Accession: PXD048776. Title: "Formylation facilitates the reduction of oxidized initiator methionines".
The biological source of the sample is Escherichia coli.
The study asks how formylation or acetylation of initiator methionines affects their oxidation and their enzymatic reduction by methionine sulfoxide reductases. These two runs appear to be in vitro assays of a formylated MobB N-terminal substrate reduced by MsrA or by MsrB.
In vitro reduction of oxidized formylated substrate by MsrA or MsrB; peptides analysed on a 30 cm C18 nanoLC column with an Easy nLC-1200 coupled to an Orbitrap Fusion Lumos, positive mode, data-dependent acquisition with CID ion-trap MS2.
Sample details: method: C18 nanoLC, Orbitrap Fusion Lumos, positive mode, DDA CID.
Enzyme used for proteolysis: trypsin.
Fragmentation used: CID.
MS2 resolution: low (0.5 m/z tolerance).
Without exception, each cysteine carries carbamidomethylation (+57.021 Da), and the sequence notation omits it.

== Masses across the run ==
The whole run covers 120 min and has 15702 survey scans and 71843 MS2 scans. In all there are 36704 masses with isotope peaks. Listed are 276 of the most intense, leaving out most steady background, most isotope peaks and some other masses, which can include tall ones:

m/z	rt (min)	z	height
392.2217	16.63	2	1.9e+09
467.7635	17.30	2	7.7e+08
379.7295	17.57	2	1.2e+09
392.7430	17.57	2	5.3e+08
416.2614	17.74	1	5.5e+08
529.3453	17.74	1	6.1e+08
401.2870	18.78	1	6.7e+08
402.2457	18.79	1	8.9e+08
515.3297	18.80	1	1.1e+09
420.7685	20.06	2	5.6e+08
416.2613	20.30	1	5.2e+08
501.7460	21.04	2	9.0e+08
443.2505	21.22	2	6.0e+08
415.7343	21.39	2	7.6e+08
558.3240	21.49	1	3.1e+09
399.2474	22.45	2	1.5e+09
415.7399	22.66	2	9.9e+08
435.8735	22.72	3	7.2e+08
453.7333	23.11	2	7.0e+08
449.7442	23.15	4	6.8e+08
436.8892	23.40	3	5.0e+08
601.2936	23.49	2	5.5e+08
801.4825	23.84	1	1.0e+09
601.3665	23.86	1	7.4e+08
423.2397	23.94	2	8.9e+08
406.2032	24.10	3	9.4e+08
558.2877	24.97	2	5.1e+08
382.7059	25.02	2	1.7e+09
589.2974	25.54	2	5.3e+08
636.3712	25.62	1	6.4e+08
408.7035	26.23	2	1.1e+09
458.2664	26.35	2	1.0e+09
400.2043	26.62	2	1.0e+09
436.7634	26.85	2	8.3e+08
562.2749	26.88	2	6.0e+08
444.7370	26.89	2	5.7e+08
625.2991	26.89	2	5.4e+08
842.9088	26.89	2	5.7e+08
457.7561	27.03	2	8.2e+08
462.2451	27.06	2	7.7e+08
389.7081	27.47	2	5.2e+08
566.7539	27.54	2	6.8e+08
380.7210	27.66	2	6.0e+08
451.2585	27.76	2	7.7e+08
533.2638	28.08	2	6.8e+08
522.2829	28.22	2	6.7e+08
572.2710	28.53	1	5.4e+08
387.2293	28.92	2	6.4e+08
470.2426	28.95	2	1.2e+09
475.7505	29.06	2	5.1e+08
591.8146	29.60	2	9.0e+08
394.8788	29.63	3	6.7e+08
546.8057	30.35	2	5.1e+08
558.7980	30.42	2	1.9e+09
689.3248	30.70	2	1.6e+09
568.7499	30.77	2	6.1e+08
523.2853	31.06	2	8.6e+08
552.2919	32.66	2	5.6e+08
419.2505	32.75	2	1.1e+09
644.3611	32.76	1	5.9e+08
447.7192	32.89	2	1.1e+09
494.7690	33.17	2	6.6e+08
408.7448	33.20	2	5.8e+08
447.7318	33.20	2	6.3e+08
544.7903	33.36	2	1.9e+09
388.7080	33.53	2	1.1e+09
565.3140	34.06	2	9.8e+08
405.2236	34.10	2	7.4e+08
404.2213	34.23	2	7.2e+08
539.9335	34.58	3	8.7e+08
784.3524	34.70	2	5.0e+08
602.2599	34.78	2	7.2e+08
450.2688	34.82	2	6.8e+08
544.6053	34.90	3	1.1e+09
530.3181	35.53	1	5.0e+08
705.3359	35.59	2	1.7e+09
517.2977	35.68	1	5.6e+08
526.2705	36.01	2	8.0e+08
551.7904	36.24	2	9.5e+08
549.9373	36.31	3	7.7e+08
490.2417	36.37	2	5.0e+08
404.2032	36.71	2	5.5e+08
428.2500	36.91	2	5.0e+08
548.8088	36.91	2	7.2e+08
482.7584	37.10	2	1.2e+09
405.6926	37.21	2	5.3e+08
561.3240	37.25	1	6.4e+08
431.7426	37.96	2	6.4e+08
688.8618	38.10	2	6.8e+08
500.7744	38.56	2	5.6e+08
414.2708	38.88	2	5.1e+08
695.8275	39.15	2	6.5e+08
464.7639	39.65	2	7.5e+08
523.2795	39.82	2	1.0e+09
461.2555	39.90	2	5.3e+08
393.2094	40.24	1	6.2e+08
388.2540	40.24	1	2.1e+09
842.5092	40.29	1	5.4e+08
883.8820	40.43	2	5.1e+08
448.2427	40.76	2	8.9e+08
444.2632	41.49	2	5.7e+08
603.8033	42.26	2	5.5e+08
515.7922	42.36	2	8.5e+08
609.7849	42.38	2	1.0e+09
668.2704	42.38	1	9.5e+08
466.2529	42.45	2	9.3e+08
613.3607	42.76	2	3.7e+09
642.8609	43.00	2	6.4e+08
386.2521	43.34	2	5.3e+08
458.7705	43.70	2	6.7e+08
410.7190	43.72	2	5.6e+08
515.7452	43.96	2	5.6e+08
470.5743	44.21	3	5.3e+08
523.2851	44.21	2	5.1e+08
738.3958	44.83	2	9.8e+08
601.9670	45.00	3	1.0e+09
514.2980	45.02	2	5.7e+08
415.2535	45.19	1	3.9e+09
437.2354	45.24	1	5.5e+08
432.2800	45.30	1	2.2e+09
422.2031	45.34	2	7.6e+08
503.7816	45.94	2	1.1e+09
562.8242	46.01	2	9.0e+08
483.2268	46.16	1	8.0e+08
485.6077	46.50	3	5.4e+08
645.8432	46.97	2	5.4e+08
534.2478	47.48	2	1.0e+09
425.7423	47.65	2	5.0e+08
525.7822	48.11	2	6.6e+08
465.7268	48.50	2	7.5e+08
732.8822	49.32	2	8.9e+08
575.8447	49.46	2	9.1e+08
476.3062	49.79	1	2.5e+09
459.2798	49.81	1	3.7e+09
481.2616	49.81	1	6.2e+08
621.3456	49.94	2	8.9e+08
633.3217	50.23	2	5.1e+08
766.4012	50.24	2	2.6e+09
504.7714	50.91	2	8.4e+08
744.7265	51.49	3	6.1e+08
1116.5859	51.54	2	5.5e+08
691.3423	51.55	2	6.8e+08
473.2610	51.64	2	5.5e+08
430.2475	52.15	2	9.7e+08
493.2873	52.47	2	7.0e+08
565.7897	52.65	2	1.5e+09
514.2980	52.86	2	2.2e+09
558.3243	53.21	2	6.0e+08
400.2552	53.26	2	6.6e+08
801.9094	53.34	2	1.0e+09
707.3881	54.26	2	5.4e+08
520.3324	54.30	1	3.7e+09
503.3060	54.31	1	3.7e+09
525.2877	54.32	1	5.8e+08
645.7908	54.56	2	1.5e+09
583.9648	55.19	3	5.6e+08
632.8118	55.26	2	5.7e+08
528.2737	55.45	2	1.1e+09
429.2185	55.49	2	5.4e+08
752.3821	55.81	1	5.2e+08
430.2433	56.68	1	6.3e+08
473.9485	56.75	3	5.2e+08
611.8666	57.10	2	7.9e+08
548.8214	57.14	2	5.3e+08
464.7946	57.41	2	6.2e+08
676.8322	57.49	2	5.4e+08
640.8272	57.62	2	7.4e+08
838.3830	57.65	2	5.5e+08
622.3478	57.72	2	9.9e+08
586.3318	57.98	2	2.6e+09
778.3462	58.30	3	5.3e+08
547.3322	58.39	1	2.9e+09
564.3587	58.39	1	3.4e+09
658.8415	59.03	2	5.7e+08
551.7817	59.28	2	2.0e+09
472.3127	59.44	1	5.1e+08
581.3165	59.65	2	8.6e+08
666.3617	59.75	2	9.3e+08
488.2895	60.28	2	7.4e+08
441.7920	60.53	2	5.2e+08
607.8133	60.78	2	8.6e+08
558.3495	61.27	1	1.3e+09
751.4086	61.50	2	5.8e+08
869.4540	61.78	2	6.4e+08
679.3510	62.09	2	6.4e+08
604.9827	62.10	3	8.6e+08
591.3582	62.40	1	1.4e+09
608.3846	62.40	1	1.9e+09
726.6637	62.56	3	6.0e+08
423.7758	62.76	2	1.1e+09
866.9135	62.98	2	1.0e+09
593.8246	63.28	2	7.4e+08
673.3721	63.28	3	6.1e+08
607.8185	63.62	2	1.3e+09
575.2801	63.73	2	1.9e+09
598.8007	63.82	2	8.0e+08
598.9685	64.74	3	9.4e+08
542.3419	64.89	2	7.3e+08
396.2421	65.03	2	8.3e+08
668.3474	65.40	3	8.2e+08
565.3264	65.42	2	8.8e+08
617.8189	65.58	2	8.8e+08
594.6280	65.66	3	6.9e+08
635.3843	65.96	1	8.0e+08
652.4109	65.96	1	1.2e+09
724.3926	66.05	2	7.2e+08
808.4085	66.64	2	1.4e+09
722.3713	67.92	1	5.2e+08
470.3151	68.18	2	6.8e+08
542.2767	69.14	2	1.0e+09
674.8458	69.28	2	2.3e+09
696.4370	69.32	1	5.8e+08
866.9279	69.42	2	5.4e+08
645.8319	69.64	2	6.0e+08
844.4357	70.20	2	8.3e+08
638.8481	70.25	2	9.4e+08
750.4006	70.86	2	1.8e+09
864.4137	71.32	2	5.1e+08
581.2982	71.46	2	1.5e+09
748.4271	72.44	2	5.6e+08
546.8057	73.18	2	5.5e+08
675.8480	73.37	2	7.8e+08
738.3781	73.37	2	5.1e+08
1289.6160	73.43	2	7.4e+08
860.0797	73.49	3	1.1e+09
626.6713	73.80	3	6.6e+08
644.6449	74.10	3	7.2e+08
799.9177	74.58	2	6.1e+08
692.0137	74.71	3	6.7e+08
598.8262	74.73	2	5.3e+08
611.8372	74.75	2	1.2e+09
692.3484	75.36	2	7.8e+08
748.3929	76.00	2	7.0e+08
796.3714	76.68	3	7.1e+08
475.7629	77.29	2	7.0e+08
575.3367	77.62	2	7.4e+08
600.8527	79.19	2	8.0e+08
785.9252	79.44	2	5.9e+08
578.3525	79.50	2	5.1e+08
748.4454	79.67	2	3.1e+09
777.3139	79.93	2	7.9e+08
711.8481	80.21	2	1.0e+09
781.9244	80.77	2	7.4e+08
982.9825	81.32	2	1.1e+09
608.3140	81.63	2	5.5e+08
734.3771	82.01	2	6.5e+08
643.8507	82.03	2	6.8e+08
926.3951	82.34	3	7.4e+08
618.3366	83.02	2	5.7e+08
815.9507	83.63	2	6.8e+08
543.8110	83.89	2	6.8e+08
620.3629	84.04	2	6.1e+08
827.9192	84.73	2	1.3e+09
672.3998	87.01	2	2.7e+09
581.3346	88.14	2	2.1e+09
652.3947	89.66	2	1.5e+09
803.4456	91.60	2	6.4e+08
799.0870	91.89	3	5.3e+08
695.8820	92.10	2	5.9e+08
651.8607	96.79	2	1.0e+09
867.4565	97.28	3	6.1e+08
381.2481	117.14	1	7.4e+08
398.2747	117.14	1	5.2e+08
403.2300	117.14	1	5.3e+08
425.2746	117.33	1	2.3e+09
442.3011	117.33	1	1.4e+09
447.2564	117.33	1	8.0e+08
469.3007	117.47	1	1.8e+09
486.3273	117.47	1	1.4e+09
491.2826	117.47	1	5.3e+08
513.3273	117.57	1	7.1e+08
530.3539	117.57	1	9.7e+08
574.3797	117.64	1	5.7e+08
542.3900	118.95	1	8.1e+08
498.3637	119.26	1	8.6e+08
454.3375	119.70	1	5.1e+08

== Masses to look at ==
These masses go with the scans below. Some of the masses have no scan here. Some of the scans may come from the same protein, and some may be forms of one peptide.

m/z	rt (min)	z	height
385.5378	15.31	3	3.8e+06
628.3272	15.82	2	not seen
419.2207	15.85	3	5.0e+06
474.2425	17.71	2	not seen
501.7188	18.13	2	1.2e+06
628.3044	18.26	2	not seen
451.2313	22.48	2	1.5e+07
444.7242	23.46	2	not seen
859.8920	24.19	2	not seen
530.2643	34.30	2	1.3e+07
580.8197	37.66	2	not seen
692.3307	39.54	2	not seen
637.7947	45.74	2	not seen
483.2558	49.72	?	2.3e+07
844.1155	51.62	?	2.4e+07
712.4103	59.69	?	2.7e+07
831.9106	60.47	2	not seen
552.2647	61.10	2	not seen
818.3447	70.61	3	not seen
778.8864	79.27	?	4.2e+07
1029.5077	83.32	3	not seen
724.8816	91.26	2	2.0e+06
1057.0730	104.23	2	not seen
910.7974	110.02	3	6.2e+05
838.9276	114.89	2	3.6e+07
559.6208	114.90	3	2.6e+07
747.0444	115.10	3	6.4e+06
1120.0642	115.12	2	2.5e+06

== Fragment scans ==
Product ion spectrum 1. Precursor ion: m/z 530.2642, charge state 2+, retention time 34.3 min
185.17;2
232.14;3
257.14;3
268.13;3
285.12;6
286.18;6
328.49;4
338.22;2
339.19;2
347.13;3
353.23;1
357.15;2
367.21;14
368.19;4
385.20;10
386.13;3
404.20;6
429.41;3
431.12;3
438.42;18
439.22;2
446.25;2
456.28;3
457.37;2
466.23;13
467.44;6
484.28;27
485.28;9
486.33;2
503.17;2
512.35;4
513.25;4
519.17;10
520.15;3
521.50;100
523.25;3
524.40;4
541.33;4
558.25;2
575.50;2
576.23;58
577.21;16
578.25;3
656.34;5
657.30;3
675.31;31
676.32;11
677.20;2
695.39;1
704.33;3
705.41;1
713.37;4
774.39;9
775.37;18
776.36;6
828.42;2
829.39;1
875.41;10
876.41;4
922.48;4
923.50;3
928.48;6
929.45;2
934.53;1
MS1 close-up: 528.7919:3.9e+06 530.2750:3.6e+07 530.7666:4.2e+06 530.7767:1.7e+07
Peak assignments:
232.14  y2+ +GR
704.33  y6+
775.37  y7+ +A
922.48  y8+ +F
285.12  b2+ +HF
828.42  b7+
338.22  b3-H2O+
257.14  a2+
521.50  p-H2O++
705.41  y6+ M+1
776.36  y7+ M+1
923.50  y8+ M+1
Suggested sequence: HFAEELTGR
Estimated confidence: 0.99

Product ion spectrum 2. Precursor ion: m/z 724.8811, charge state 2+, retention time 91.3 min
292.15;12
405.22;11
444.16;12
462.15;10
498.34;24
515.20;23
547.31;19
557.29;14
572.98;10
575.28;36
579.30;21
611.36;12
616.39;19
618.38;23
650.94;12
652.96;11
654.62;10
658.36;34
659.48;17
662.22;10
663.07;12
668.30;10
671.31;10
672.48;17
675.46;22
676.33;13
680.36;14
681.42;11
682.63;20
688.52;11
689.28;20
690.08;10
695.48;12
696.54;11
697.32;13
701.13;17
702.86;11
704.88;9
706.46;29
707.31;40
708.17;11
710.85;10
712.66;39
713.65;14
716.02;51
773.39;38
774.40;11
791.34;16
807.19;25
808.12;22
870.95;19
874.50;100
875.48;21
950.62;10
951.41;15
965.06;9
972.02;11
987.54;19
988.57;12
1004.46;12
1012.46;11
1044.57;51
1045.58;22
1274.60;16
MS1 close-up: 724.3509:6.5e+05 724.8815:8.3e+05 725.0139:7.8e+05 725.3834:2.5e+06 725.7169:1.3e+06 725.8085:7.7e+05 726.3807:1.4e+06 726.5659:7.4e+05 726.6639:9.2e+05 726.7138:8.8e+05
Peak assignments:
498.34  y4+
658.36  y5+ +C
773.39  y6+ +D
874.50  y7+ +T
987.54  y8+ +I
1044.57  y9+ +G
579.30  y10++ +L
652.96  y11++ +F
292.15  b3+ +SGF
405.22  b4+ +L
462.15  b5+ +G
575.28  b6+ +I
791.34  b8+ +TD
951.41  b9+ +C
1274.60  b12+ +PLL
444.16  b5-H2O+
557.29  b6-H2O+
547.31  a6+
716.02  p-H2O++
659.48  y5+ M+1
774.40  y6+ M+1
875.48  y7+ M+1
988.57  y8+ M+1
1045.58  y9+ M+1
Suggested sequence: SGFLGITDCPLLR
Estimated confidence: 0.99

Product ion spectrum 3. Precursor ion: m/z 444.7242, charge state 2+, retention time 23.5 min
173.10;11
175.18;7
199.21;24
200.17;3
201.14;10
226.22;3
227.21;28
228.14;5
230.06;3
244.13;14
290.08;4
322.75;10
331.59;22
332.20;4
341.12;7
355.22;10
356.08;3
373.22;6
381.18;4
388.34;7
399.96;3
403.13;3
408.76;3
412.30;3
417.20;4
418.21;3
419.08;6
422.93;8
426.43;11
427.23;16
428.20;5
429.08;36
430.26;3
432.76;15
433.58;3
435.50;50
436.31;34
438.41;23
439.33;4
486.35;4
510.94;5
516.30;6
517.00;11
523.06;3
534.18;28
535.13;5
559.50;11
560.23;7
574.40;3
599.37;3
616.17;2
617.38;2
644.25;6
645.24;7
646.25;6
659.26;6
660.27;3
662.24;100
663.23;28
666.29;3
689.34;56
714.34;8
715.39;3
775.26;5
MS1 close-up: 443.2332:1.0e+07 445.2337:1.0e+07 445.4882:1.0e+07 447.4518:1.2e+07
Peak assignments:
175.18  y1+ +R
290.08  y2+ +D
419.08  y3+ +E
534.18  y4+ +D
662.24  y5+ +Q
331.59  y5++
775.26  y6+ +L
227.21  b2+ +LL
355.22  b3+ +Q
599.37  b5+ +DE
714.34  b6+ +D
644.25  y5-H2O+
645.24  y5-NH3+
322.75  y5-H2O++
199.21  a2+
435.50  p-H2O++
356.08  b3+ M+1
535.13  y4+ M+1
663.23  y5+ M+1
715.39  b6+ M+1
Suggested sequence: LLQDEDR
Estimated confidence: 0.99

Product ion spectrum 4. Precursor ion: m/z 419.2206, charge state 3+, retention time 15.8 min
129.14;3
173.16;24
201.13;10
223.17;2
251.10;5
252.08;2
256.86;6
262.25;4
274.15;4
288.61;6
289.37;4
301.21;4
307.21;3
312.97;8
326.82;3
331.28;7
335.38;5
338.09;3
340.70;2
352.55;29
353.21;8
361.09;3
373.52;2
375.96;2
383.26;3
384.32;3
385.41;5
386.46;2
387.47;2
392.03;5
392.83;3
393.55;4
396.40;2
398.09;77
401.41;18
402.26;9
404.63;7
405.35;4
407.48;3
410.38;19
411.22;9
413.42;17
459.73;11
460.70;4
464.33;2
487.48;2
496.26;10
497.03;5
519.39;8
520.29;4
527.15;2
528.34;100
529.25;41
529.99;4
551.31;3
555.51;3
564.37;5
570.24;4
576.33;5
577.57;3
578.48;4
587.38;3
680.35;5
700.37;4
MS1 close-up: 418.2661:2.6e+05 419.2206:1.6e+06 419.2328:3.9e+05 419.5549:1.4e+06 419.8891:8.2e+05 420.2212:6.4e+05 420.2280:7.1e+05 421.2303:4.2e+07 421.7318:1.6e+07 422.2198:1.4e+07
Peak assignments:
301.21  y3+ +PGK
576.33  y5+ +M[+15.9949]K
459.73  y8++ +NVE
528.34  y9++ +H
201.13  b2+ +TV
338.09  b3+ +H
551.31  b5+ +NV
680.35  b6+ +E
173.16  a2+
413.42  p-H2O+++
Suggested sequence: TVHNVEM[+15.9949]KPGK
Estimated confidence: 0.99

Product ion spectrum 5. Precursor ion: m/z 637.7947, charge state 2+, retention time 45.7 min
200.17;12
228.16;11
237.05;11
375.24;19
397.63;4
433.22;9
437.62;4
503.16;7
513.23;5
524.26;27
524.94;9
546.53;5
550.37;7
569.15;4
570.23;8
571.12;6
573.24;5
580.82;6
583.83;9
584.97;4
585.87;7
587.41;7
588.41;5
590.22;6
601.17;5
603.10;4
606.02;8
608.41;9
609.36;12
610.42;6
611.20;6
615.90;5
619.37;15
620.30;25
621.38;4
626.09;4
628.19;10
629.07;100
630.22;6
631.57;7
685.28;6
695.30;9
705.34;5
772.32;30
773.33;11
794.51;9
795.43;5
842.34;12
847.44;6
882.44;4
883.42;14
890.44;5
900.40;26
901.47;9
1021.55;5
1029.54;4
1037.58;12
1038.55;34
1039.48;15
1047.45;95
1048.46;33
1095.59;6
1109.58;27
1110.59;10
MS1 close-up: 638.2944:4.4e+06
Peak assignments:
237.05  y2+ +AM[+15.9949]
433.22  y4+ +PV
570.23  y5+ +H
685.28  y6+ +D
772.32  y7+ +S
900.40  y8+ +Q
1047.45  y9+ +F
524.26  y9++
580.82  y10++ +I
228.16  b2+ +NI
375.24  b3+ +F
503.16  b4+ +Q
590.22  b5+ +S
705.34  b6+ +D
842.34  b7+ +H
1038.55  b9+ +PV
1109.58  b10+ +A
882.44  y8-H2O+
883.42  y8-NH3+
1029.54  y9-H2O+
573.24  b5-NH3+
1021.55  b9-NH3+
200.17  a2+
629.07  p-H2O++
773.33  y7+ M+1
901.47  y8+ M+1
1039.48  b9+ M+1
1048.46  y9+ M+1
1110.59  b10+ M+1
Suggested sequence: NIFQSDHPVAM[+15.9949]
Estimated confidence: 0.99

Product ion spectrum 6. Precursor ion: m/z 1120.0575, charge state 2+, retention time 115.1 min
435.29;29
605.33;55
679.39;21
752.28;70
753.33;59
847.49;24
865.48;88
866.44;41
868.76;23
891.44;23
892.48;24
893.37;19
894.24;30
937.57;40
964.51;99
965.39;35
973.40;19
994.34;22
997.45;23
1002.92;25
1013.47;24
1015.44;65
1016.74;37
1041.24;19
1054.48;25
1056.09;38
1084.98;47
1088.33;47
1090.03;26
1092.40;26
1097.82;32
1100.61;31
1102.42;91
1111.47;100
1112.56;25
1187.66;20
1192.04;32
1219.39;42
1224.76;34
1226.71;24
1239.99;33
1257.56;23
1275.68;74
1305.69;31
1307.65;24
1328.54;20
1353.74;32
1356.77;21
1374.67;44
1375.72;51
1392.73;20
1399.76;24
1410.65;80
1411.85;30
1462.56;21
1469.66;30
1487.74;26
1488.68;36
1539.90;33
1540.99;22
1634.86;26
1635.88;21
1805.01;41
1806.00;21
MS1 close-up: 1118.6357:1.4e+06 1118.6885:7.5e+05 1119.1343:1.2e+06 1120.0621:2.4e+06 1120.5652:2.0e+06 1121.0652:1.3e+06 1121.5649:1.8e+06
Peak assignments:
435.29  y5+
605.33  y7+ +GL
752.28  y8+ +M[+15.9949]
865.48  y9+ +I
964.51  y10+ +V
1224.76  y12+ +IF
1353.74  y13+ +E
1410.65  y14+ +G
1539.90  y15+ +E
891.44  y17++ +IE
1015.44  b10+
1275.68  b12+ +IF
1374.67  b13+ +V
1487.74  b14+ +I
1634.86  b15+ +M[+15.9949]
1805.01  b17+ +GL
847.49  y9-H2O+
1392.73  y14-H2O+
997.45  b10-H2O+
1257.56  b12-H2O+
1356.77  b13-H2O+
1469.66  b14-H2O+
866.44  y9+ M+1
965.39  y10+ M+1
1540.99  y15+ M+1
1635.88  b15+ M+1
1806.00  b17+ M+1
Suggested sequence: DASLAIEEGEIFVIM[+15.9949]GLSGSGK
Estimated confidence: 0.99

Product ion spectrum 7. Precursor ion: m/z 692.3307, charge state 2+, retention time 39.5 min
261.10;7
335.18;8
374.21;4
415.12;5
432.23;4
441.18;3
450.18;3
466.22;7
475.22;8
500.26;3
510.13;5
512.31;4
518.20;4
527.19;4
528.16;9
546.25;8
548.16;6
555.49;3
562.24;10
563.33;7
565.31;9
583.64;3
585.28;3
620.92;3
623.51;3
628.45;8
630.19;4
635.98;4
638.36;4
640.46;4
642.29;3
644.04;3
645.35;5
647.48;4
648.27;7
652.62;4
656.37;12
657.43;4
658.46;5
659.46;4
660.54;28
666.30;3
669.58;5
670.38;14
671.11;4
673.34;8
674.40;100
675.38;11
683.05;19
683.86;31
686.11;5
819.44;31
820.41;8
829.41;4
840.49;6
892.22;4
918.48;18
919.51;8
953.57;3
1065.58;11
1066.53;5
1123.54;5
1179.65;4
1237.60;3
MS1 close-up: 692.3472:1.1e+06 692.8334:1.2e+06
Peak assignments:
261.10  y2+ +NK
374.21  y3+ +L
475.22  y4+ +T
562.24  y5+ +S
819.44  y7+ +EQ
918.48  y8+ +V
1065.58  y9+ +F
1179.65  y10+ +N
466.22  b4+
565.31  b5+ +V
1123.54  b10+
1237.60  b11+ +N
673.34  y6-NH3+
548.16  b5-NH3+
666.30  a6+
683.05  p-H2O++
820.41  y7+ M+1
919.51  y8+ M+1
1066.53  y9+ M+1
Suggested sequence: M[+15.9949]GNFVEQSTLNK
Estimated confidence: 0.99

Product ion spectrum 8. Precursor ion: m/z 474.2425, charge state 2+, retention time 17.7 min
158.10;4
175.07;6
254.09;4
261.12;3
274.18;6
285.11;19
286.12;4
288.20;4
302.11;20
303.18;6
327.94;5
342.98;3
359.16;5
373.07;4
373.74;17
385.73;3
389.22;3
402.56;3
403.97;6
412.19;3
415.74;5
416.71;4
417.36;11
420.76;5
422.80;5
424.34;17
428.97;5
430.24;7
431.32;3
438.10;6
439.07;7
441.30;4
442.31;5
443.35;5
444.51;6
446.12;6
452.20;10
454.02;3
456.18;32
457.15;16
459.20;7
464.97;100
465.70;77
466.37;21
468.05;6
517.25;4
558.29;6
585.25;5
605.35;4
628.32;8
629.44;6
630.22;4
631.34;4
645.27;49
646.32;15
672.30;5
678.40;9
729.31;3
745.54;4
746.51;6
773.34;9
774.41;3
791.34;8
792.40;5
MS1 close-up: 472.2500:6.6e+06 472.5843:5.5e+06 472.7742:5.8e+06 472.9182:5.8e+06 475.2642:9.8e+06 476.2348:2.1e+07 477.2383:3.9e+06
Peak assignments:
175.07  y1+ +R
605.35  y5+
791.34  y6+ +W
585.25  b4+
672.30  b5+ +S
773.34  b6+ +T
158.10  y1-NH3+
464.97  p-H2O++
792.40  y6+ M+1
Suggested sequence: RWNQSTR
Estimated confidence: 0.70

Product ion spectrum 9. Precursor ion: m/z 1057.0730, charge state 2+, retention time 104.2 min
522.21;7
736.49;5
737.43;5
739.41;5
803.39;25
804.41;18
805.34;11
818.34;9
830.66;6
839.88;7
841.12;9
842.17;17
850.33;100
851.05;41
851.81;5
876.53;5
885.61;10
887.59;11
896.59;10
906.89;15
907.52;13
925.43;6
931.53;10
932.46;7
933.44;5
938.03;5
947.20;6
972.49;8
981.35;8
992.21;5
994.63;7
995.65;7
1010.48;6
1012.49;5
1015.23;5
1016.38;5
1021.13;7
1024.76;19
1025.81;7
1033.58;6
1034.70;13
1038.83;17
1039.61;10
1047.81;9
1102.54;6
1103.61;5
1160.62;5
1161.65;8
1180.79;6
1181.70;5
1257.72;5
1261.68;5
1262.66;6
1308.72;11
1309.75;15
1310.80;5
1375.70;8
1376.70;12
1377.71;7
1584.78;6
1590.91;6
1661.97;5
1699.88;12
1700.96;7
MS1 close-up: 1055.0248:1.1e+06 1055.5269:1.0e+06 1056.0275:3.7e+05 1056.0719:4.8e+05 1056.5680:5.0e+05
Peak assignments:
522.21  y4+
803.39  y7+ +PAL
931.53  y8+ +Q
1160.62  y10+ +TQ
1261.68  y11+ +T
1376.70  y12+ +N[+0.9840]
1699.88  y15+ +PLL
850.33  y15++
906.89  y16++ +I
736.49  b6+
1181.70  b10+
1309.75  b11+ +Q
1590.91  b14+ +PAL
1661.97  b15+ +A
1584.78  y14-H2O+
1047.81  p-H2O++
932.46  y8+ M+1
1310.80  b11+ M+1
1377.71  y12+ M+1
1700.96  y15+ M+1
Suggested sequence: WLIPLLN[+0.9840]TTQQPALAEM[+15.9949]R at M+1
Estimated confidence: 0.45
Other possibilities: WLIPLLNTTQQPALAEM[+15.9949]R at M+2, probability 0.25

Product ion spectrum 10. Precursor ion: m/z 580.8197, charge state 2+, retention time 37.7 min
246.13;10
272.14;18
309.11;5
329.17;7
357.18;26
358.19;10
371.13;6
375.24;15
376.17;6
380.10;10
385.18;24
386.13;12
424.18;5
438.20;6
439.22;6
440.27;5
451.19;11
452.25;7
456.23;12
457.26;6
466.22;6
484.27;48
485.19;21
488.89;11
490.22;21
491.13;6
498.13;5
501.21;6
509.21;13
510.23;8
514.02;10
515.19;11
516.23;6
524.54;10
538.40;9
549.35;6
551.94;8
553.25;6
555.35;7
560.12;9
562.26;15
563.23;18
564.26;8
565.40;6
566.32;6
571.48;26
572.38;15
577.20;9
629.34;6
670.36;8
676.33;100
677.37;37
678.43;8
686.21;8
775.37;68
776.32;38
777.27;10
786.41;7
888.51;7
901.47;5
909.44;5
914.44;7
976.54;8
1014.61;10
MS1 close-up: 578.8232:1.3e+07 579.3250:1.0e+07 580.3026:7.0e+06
Peak assignments:
501.21  y4+
629.34  y6+ +GA
976.54  y9+ +AEM[+15.9949]
488.89  y9++
524.54  y10++ +A
385.18  b4+
901.47  b9+
1014.61  b10+ +I
484.27  y4-NH3+
555.35  y5-NH3+
888.51  y8-NH3+
357.18  a4+
485.19  y4-NH3+ M+1
Suggested sequence: IAAEM[+15.9949]GAQIIK
Estimated confidence: 0.99

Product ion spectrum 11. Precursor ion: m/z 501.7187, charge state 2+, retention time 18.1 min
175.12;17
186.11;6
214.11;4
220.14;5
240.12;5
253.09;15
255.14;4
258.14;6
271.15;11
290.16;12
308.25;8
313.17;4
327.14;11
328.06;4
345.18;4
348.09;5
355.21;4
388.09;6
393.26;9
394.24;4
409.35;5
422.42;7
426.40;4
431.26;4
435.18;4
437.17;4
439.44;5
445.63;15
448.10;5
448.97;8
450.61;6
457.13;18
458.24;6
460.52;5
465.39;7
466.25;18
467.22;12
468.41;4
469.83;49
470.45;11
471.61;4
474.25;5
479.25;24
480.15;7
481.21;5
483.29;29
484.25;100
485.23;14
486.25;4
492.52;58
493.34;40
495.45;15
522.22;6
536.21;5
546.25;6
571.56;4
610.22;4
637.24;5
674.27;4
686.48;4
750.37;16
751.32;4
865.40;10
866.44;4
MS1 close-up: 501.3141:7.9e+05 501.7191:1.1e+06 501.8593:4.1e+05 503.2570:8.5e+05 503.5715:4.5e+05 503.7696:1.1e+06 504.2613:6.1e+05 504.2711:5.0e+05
Peak assignments:
175.12  y1+ +R
393.26  y3+ +AM[+15.9949]
522.22  y4+ +E
637.24  y5+ +D
750.37  y6+ +L
865.40  y7+ +D
253.09  b2+ +HD
610.22  b5+ +LDE
348.09  b3-H2O+
492.52  p-H2O++
394.24  y3+ M+1
751.32  y6+ M+1
866.44  y7+ M+1
Suggested sequence: HDLDEAM[+15.9949]R
Estimated confidence: 0.99

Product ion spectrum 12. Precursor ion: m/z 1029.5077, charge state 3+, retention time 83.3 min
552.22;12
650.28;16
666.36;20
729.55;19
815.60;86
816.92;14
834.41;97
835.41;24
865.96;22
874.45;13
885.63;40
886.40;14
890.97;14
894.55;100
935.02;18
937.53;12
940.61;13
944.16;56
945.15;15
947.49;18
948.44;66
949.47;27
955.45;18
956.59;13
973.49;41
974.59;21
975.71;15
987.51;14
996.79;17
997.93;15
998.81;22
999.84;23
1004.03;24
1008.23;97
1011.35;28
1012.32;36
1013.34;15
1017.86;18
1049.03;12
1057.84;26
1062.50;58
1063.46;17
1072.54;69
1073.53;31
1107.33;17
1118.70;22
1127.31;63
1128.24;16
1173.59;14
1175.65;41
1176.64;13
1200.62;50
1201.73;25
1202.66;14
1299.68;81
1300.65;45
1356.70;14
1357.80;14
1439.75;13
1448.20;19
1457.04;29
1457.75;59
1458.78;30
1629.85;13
Peak assignments:
552.22  y4+
666.36  y5+ +N
834.41  y7+ +PA
948.44  y8+ +N
1062.50  y9+ +N
1629.85  y14+
815.60  y14++
865.96  y15++ +T
894.55  y16++ +G
944.16  y17++ +V
1008.23  y18++ +Q
1057.84  y19++ +V
1107.33  y20++ +V
874.45  b8+
973.49  b9+ +V
1072.54  b10+ +V
1200.62  b11+ +Q
1299.68  b12+ +V
1356.70  b13+ +G
1457.75  b14+ +T
729.55  b14++
1127.31  b21++
1457.04  b27++
935.02  y17-H2O++
955.45  b9-H2O+
1439.75  b14-H2O+
890.97  b17-H2O++
947.49  b18-H2O++
1004.03  b19-H2O++
1175.65  y10+ or b22++
949.47  y8+ M+1
974.59  b9+ M+1
1063.46  y9+ M+1
1073.53  b10+ M+1
1201.73  b11+ M+1
1300.65  b12+ M+1
1357.80  b13+ M+1
1458.78  b14+ M+1
Suggested sequence: IAIM[+15.9949]QN[+0.9840]GEVVQVGTPDEILNNPANDYVR
Estimated confidence: 0.40
Other possibilities: IAIM[+15.9949]QN[+0.9840]GEVVQVGTPDEIINNPANDYVR, probability 0.40

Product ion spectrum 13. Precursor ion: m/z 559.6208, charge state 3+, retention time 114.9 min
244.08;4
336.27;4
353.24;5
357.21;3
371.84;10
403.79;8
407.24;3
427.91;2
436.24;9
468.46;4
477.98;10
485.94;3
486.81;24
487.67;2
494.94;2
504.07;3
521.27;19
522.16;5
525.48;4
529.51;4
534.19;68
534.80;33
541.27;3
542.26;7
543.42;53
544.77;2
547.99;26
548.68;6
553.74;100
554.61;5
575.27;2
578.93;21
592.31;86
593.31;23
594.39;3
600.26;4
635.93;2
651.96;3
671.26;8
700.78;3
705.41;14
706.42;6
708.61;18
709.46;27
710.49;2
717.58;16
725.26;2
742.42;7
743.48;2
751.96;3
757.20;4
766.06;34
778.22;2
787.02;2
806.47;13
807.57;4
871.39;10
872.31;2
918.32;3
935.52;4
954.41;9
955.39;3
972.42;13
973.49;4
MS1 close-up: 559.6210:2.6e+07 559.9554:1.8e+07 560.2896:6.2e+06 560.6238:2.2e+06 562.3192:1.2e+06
Peak assignments:
407.24  y3+ +FLK
521.27  y4+ +N
592.31  y5+ +A
705.41  y6+ +L
353.24  y6++
806.47  y7+ +T
403.79  y7++
935.52  y8+ +E
468.46  y8++
717.58  y13++
244.08  b2+ +NE
357.21  b3+ +L
600.26  b5+ +NE
671.26  b6+ +A
742.42  b7+ +A
371.84  b7++
871.39  b8+ +E
436.24  b8++
972.42  b9+ +T
486.81  b9++
543.42  b10++ +L
578.93  b11++ +A
635.93  b12++ +N
709.46  b13++ +F
766.06  b14++ +L
575.27  y5-NH3+
954.41  b9-H2O+
477.98  b9-H2O++
534.19  b10-H2O++
553.74  p-H2O+++
522.16  y4+ M+1
593.31  y5+ M+1
706.42  y6+ M+1
743.48  b7+ M+1
807.57  y7+ M+1
872.31  b8+ M+1
973.49  b9+ M+1
Suggested sequence: NELNEAAETLANFLK
Estimated confidence: 0.99

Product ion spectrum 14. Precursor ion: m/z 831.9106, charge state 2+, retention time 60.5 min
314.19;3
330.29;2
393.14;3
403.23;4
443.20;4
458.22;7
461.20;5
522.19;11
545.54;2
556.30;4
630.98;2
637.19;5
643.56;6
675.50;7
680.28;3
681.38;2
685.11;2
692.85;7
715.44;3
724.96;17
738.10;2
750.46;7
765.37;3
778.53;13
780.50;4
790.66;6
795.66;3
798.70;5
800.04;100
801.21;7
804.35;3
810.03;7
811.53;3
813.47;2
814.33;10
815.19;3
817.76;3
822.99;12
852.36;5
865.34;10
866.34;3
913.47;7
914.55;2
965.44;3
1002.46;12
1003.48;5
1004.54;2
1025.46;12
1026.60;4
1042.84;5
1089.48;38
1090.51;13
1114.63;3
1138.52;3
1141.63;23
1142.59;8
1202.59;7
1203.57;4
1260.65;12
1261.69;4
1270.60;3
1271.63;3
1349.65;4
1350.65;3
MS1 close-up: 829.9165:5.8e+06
Against scan 11, this peptide measures about 660.38 Da heavier. Recurring here: scan 11's y3+, y4+, y5+, y6+ and y7+. Moved by the same mass: that scan's b2+ to 913.47 (b8+ here), b5+ to 1270.60 (b11+ here).
Peak assignments:
393.14  y3+ +AM[+15.9949]R
522.19  y4+ +E
637.19  y5+ +D
750.46  y6+ +L
865.34  y7+ +D
1002.46  y8+ +H
1089.48  y9+ +S
1202.59  y10+ +I
1349.65  y11+ +F
724.96  y12++ +V
314.19  b3+ +TIV
461.20  b4+ +F
913.47  b8+
1026.60  b9+ +L
1141.63  b10+ +D
1270.60  b11+ +E
443.20  b4-H2O+
556.30  b5-H2O+
780.50  b7-H2O+
822.99  p-H2O++
866.34  y7+ M+1
914.55  b8+ M+1
1003.48  y8+ M+1
1090.51  y9+ M+1
1142.59  b10+ M+1
1203.57  y10+ M+1
1350.65  y11+ M+1
Suggested sequence: TIVFISHDLDEAM[+15.9949]R
Estimated confidence: 0.99

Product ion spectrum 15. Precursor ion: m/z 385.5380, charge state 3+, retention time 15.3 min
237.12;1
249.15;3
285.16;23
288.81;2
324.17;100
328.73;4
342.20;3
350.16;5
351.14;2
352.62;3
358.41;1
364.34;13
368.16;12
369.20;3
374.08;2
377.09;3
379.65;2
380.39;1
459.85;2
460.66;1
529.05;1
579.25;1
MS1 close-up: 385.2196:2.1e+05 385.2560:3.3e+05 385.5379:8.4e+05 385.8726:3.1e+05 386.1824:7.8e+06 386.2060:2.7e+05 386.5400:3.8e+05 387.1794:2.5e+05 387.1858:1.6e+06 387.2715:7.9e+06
Peak assignments:
459.85  y8++
352.62  y9+++ +H
Suggested sequence: VHNVEM[+15.9949]KPGK
Estimated confidence: 0.30

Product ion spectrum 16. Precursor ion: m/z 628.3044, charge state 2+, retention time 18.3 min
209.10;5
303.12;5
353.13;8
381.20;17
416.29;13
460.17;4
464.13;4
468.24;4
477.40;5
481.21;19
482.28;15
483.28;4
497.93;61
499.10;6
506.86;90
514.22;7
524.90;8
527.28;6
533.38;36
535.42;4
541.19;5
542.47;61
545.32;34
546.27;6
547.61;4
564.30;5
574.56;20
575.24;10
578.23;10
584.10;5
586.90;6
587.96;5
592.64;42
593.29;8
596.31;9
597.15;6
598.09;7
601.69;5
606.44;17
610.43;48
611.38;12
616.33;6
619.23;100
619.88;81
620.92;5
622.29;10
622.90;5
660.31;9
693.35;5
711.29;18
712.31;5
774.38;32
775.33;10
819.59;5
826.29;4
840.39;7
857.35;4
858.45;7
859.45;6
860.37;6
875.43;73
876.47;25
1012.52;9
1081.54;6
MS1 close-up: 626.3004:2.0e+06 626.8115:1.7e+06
Peak assignments:
303.12  y2+ +QR
416.29  y3+ +L
545.32  y4+ +E
660.31  y5+ +D
774.38  y6+ +N
875.43  y7+ +T
1012.52  y8+ +H
506.86  y8++
542.47  y9++ +A
381.20  b4+
482.28  b5+ +T
596.31  b6+ +N
711.29  b7+ +D
840.39  b8+ +E
1081.54  b10+ +LQ
527.28  y4-H2O+
857.35  y7-H2O+
858.45  y7-NH3+
497.93  y8-H2O++
578.23  b6-H2O+
693.35  b7-H2O+
353.13  a4+
619.23  p-H2O++
483.28  b5+ M+1
546.27  y4+ M+1
712.31  b7+ M+1
775.33  y6+ M+1
876.47  y7+ M+1
Suggested sequence: TAAHTNDELQR
Estimated confidence: 0.99

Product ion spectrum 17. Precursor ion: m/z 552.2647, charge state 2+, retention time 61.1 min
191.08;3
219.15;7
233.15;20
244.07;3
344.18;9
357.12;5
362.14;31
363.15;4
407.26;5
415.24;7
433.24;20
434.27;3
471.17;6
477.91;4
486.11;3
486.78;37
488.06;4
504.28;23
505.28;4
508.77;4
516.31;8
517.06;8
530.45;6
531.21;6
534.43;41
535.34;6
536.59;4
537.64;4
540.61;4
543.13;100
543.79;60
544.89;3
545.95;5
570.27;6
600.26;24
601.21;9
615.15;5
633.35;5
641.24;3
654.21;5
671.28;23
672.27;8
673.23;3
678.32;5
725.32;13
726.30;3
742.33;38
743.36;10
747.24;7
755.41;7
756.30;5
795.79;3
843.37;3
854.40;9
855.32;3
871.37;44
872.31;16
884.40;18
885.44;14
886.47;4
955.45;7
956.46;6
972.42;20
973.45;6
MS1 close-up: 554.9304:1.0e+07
Relative to scan 13, this peptide measures about 573.33 Da lighter. Recurring here: that scan's b2+, b3+, b5+, b6+, b7+, b8+ and b9+. Moved by the same mass: scan 13's y7+ to 233.15 (y2+ here), y8+ to 362.14 (y3+ here).
Peak assignments:
233.15  y2+ +TL
362.14  y3+ +E
433.24  y4+ +A
504.28  y5+ +A
633.35  y6+ +E
244.07  b2+ +NE
357.12  b3+ +L
471.17  b4+ +N
600.26  b5+ +E
671.28  b6+ +A
742.33  b7+ +A
871.37  b8+ +E
972.42  b9+ +T
344.18  y3-H2O+
415.24  y4-H2O+
654.21  b6-NH3+
725.32  b7-NH3+
854.40  b8-NH3+
955.45  b9-NH3+
543.13  p-H2O++
363.15  y3+ M+1
434.27  y4+ M+1
505.28  y5+ M+1
601.21  b5+ M+1
672.27  b6+ M+1
726.30  b7-NH3+ M+1
743.36  b7+ M+1
855.32  b8-NH3+ M+1
872.31  b8+ M+1
973.45  b9+ M+1
Suggested sequence: NELNEAAETL
Estimated confidence: 0.99

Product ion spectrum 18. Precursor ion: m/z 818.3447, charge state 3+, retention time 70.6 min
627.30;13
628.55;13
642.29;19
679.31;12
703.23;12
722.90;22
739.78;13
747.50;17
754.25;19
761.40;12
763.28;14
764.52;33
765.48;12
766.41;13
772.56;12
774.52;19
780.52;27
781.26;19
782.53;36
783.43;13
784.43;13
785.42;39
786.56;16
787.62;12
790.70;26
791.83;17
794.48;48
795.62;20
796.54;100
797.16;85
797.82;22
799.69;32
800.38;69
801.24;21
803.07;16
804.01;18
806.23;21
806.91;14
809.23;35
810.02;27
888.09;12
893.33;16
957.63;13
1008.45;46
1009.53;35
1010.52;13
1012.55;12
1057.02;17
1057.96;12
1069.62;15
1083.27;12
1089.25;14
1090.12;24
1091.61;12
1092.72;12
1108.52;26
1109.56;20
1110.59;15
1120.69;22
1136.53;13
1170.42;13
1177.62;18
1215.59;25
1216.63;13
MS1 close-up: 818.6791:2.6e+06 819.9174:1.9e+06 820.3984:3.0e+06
Peak assignments:
679.31  y5+
794.48  y6+ +D
893.33  y7+ +V
1008.45  y8+ +D
1136.53  y9+ +Q
642.29  y10++ +M[+15.9949]
799.69  y13++ +NEA
722.90  b11++
780.52  b12++ +D
795.62  y6+ M+1
1009.53  y8+ M+1
Suggested sequence: WHCLEENEAM[+15.9949]QDVDDFELR at M+1
Estimated confidence: 0.90

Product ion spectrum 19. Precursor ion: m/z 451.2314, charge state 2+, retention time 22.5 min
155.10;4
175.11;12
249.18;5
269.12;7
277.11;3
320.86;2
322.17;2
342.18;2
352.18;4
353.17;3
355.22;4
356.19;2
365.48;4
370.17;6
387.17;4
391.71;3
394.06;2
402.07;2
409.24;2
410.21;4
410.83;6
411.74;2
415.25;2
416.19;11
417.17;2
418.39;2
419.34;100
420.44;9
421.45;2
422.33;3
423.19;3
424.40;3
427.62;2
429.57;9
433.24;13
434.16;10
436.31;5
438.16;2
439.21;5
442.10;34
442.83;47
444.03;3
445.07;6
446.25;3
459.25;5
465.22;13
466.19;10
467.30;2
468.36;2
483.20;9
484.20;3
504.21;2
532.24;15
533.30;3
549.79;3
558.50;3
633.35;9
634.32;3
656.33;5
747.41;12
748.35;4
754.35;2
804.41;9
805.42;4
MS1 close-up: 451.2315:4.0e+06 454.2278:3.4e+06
Peak assignments:
175.11  y1+ +R
322.17  y2+ +M[+15.9949]
419.34  y3+ +P
532.24  y4+ +L
633.35  y5+ +T
747.41  y6+ +N
804.41  y7+ +G
155.10  b2+ +PG
269.12  b3+ +N
370.17  b4+ +T
483.20  b5+ +L
352.18  b4-H2O+
465.22  b5-H2O+
342.18  a4+
442.10  p-H2O++
420.44  y3+ M+1
484.20  b5+ M+1
533.30  y4+ M+1
634.32  y5+ M+1
748.35  y6+ M+1
805.42  y7+ M+1
Suggested sequence: PGNTLPM[+15.9949]R
Estimated confidence: 0.99

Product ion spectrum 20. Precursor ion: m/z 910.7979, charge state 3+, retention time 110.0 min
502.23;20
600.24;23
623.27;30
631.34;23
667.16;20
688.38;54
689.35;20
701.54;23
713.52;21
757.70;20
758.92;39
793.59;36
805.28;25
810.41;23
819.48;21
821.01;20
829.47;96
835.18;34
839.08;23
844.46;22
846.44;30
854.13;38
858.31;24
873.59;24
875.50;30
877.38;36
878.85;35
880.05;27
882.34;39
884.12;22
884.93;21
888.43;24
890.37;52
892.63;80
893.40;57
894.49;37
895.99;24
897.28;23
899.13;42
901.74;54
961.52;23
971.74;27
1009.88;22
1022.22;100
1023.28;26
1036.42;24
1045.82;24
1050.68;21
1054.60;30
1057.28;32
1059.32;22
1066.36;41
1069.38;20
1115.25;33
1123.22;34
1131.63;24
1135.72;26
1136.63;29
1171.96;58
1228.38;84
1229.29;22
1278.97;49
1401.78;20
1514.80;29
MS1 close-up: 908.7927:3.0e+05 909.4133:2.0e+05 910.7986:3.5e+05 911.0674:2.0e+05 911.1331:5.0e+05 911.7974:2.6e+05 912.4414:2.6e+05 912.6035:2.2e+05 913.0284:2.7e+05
Peak assignments:
502.23  y4+
631.34  y5+ +E
688.38  y6+ +G
829.47  y15++
1066.36  y19++
600.24  b5+
1401.78  b12+
701.54  b12++
1514.80  b13+ +L
793.59  b14++ +A
1022.22  b18++
1050.68  b19++ +G
1115.25  b20++ +E
1171.96  b21++ +L
1228.38  b22++ +L
1278.97  b23++ +T
689.35  y6+ M+1
Suggested sequence: LNPQM[+15.9949]PDFNNTILALEQSGELLTR
Estimated confidence: 0.80

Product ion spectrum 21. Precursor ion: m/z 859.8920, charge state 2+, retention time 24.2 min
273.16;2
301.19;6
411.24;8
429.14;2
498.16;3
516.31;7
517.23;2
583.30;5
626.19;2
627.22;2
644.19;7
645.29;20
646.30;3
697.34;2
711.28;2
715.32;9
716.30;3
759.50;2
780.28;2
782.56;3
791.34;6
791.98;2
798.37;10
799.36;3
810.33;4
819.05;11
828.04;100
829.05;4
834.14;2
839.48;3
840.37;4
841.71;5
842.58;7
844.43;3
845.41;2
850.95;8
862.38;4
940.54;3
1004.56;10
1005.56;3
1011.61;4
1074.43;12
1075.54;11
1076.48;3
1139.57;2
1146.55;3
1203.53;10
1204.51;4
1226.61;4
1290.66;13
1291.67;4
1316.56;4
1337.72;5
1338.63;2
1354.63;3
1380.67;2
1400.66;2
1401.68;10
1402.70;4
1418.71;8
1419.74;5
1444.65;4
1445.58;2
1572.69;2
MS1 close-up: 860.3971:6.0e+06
Peak assignments:
645.29  y5+
1004.56  y8+ +M[+15.9949]PD
1075.54  y9+ +A
1146.55  y10+ +A
1290.66  y12+ +SG
1418.71  y13+ +Q
791.34  y14++ +Y
301.19  b2+ +HY
429.14  b3+ +Q
644.19  b6+ +SGA
715.32  b7+ +A
862.38  b8+ +M[+15.9949]
1074.43  b10+ +PD
1316.56  b12+ +EL
1444.65  b13+ +Q
1572.69  b14+ +Q
839.48  y7-H2O+
840.37  y7-NH3+
1400.66  y13-H2O+
1401.68  y13-NH3+
411.24  b3-H2O+
498.16  b4-H2O+
627.22  b6-NH3+
697.34  b7-H2O+
844.43  b8-H2O+
273.16  a2+
1203.53  b11+ or y11+
850.95  p-H2O++
646.30  y5+ M+1
716.30  b7+ M+1
1005.56  y8+ M+1
1076.48  y9+ M+1
1291.67  y12+ M+1
1402.70  y13-NH3+ M+1
1419.74  y13+ M+1
1445.58  b13+ M+1
Suggested sequence: HYQSGAAM[+15.9949]PDELQQK
Estimated confidence: 0.99

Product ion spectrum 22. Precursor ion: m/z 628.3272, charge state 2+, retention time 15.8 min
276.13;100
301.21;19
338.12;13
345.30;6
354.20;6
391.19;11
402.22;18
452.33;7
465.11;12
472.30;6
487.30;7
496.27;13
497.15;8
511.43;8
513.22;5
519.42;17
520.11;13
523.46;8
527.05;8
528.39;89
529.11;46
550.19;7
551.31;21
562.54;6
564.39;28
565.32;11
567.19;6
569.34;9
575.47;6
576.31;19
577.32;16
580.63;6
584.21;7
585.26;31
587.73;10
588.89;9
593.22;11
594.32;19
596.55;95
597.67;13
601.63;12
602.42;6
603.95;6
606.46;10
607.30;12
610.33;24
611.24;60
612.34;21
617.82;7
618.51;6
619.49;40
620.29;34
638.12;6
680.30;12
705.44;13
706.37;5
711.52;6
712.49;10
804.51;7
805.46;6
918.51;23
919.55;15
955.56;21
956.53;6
Same neutral mass as scan 4, in a different charge state and at about the same time. Recurring here: that scan's b3+, b5+, b6+, y3+, y5+ and y9++.
Peak assignments:
301.21  y3+ +PGK
576.31  y5+ +M[+15.9949]K
705.44  y6+ +E
804.51  y7+ +V
918.51  y8+ +N
528.39  y9++ +H
338.12  b3+ +TVH
452.33  b4+ +N
551.31  b5+ +V
276.13  b5++
680.30  b6+ +E
955.56  b8+ +M[+15.9949]K
619.49  p-H2O++
706.37  y6+ M+1
919.55  y8+ M+1
956.53  b8+ M+1
Suggested sequence: TVHNVEM[+15.9949]KPGK
Estimated confidence: 0.99

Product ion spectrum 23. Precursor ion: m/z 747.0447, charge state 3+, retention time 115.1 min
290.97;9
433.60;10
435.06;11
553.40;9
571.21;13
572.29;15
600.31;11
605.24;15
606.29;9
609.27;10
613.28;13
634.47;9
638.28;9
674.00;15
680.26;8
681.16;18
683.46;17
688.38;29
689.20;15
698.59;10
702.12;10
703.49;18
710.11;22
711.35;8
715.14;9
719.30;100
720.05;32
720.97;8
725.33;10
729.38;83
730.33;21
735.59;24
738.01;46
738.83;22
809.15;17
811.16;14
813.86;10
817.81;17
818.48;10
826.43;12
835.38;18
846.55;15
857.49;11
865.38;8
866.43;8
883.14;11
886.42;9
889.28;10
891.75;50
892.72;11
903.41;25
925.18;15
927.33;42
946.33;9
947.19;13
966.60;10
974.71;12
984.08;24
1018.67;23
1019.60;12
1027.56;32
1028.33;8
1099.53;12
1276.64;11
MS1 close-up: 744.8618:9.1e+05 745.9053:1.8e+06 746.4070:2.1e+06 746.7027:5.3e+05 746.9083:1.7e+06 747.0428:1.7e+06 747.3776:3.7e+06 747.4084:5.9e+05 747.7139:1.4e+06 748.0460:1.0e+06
The same neutral mass as scan 6, at another charge and at about the same time. Shared peaks include that scan's y5+, y7+, y9+ and y17++.
Peak assignments:
290.97  y3+ +SGK
435.06  y5+ +SG
605.24  y7+ +GL
865.38  y9+ +IM[+15.9949]
613.28  y12++ +IFV
835.38  y16++
891.75  y17++ +I
927.33  y18++ +A
571.21  b6+
886.42  b9+ +EEG
638.28  b12++ +EIF
817.81  b15++ +VIM[+15.9949]
846.55  b16++ +G
Suggested sequence: DASLAIEEGEIFVIM[+15.9949]GLSGSGK
Estimated confidence: 0.90

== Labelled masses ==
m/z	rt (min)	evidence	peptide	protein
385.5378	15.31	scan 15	VHNVEM[+15.9949]KPGK (only a guess)	rplB, if the peptide is right
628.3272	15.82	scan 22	TVHNVEM[+15.9949]KPGK	rplB
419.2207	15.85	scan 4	TVHNVEM[+15.9949]KPGK	rplB
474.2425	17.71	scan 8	RWNQSTR (uncertain)	pgsA, if the peptide is right
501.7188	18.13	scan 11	HDLDEAM[+15.9949]R	proV
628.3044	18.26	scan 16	TAAHTNDELQR	dcp
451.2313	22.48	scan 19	PGNTLPM[+15.9949]R	rplB
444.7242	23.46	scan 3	LLQDEDR	proV
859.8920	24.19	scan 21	HYQSGAAM[+15.9949]PDELQQK	dcp
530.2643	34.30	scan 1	HFAEELTGR	gmhA
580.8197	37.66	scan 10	IAAEM[+15.9949]GAQIIK	lsrF
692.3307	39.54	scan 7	M[+15.9949]GNFVEQSTLNK	dcp
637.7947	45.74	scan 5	NIFQSDHPVAM[+15.9949]	lsrF
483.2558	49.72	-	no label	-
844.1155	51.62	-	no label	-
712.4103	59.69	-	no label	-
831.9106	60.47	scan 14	TIVFISHDLDEAM[+15.9949]R	proV
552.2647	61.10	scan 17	NELNEAAETL	gmhA
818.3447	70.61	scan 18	WHCLEENEAM[+15.9949]QDVDDFELR at M+1	dcp
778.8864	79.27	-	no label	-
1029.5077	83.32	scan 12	IAIM[+15.9949]QN[+0.9840]GEVVQVGTPDEILNNPANDYVR (I or L uncertain)	proV
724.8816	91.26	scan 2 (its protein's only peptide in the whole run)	SGFLGITDCPLLR	yobH (rests on one peptide)
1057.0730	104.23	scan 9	WLIPLLN[+0.9840]TTQQPALAEM[+15.9949]R at M+1 (only a guess)	dcp, if the peptide is right
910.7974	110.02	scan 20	LNPQM[+15.9949]PDFNNTILALEQSGELLTR (uncertain)	dcp, if the peptide is right
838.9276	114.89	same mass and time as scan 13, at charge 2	NELNEAAETLANFLK	gmhA
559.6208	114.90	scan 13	NELNEAAETLANFLK	gmhA
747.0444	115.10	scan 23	DASLAIEEGEIFVIM[+15.9949]GLSGSGK	proV
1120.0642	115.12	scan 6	DASLAIEEGEIFVIM[+15.9949]GLSGSGK	proV

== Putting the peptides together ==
- Scans 1, 13 and 17: 3 peptides of Phosphoheptose isomerase (gmhA, P63225). These scans cover residues 8-22 and 61-69 of its 192 residues.
- Scans 3, 6, 11, 12, 14 and 23: 5 peptides of Glycine betaine/proline betaine transport system ATP-binding protein ProV (proV, P14175). These scans cover residues 46-67, 217-230, 235-262 and 302-308 of its 400 residues.
- Scans 4, 19 and 22: 2 peptides of Large ribosomal subunit protein uL2 (rplB, P60424). These scans cover residues 126-133 and 140-150 of its 273 residues. Scan 15 may belong here too.
- Scans 5 and 10: 2 peptides of 3-hydroxy-5-phosphonooxypentane-2,4-dione thiolase (lsrF, P76143). These scans cover residues 193-203 and 255-265 of its 291 residues.
- Scans 7, 16, 18 and 21: 4 peptides of Dipeptidyl carboxypeptidase (dcp, P24171). These scans cover residues 80-90, 427-438, 521-535 and 561-579 of its 681 residues. Scans 9 and 20 may belong here too.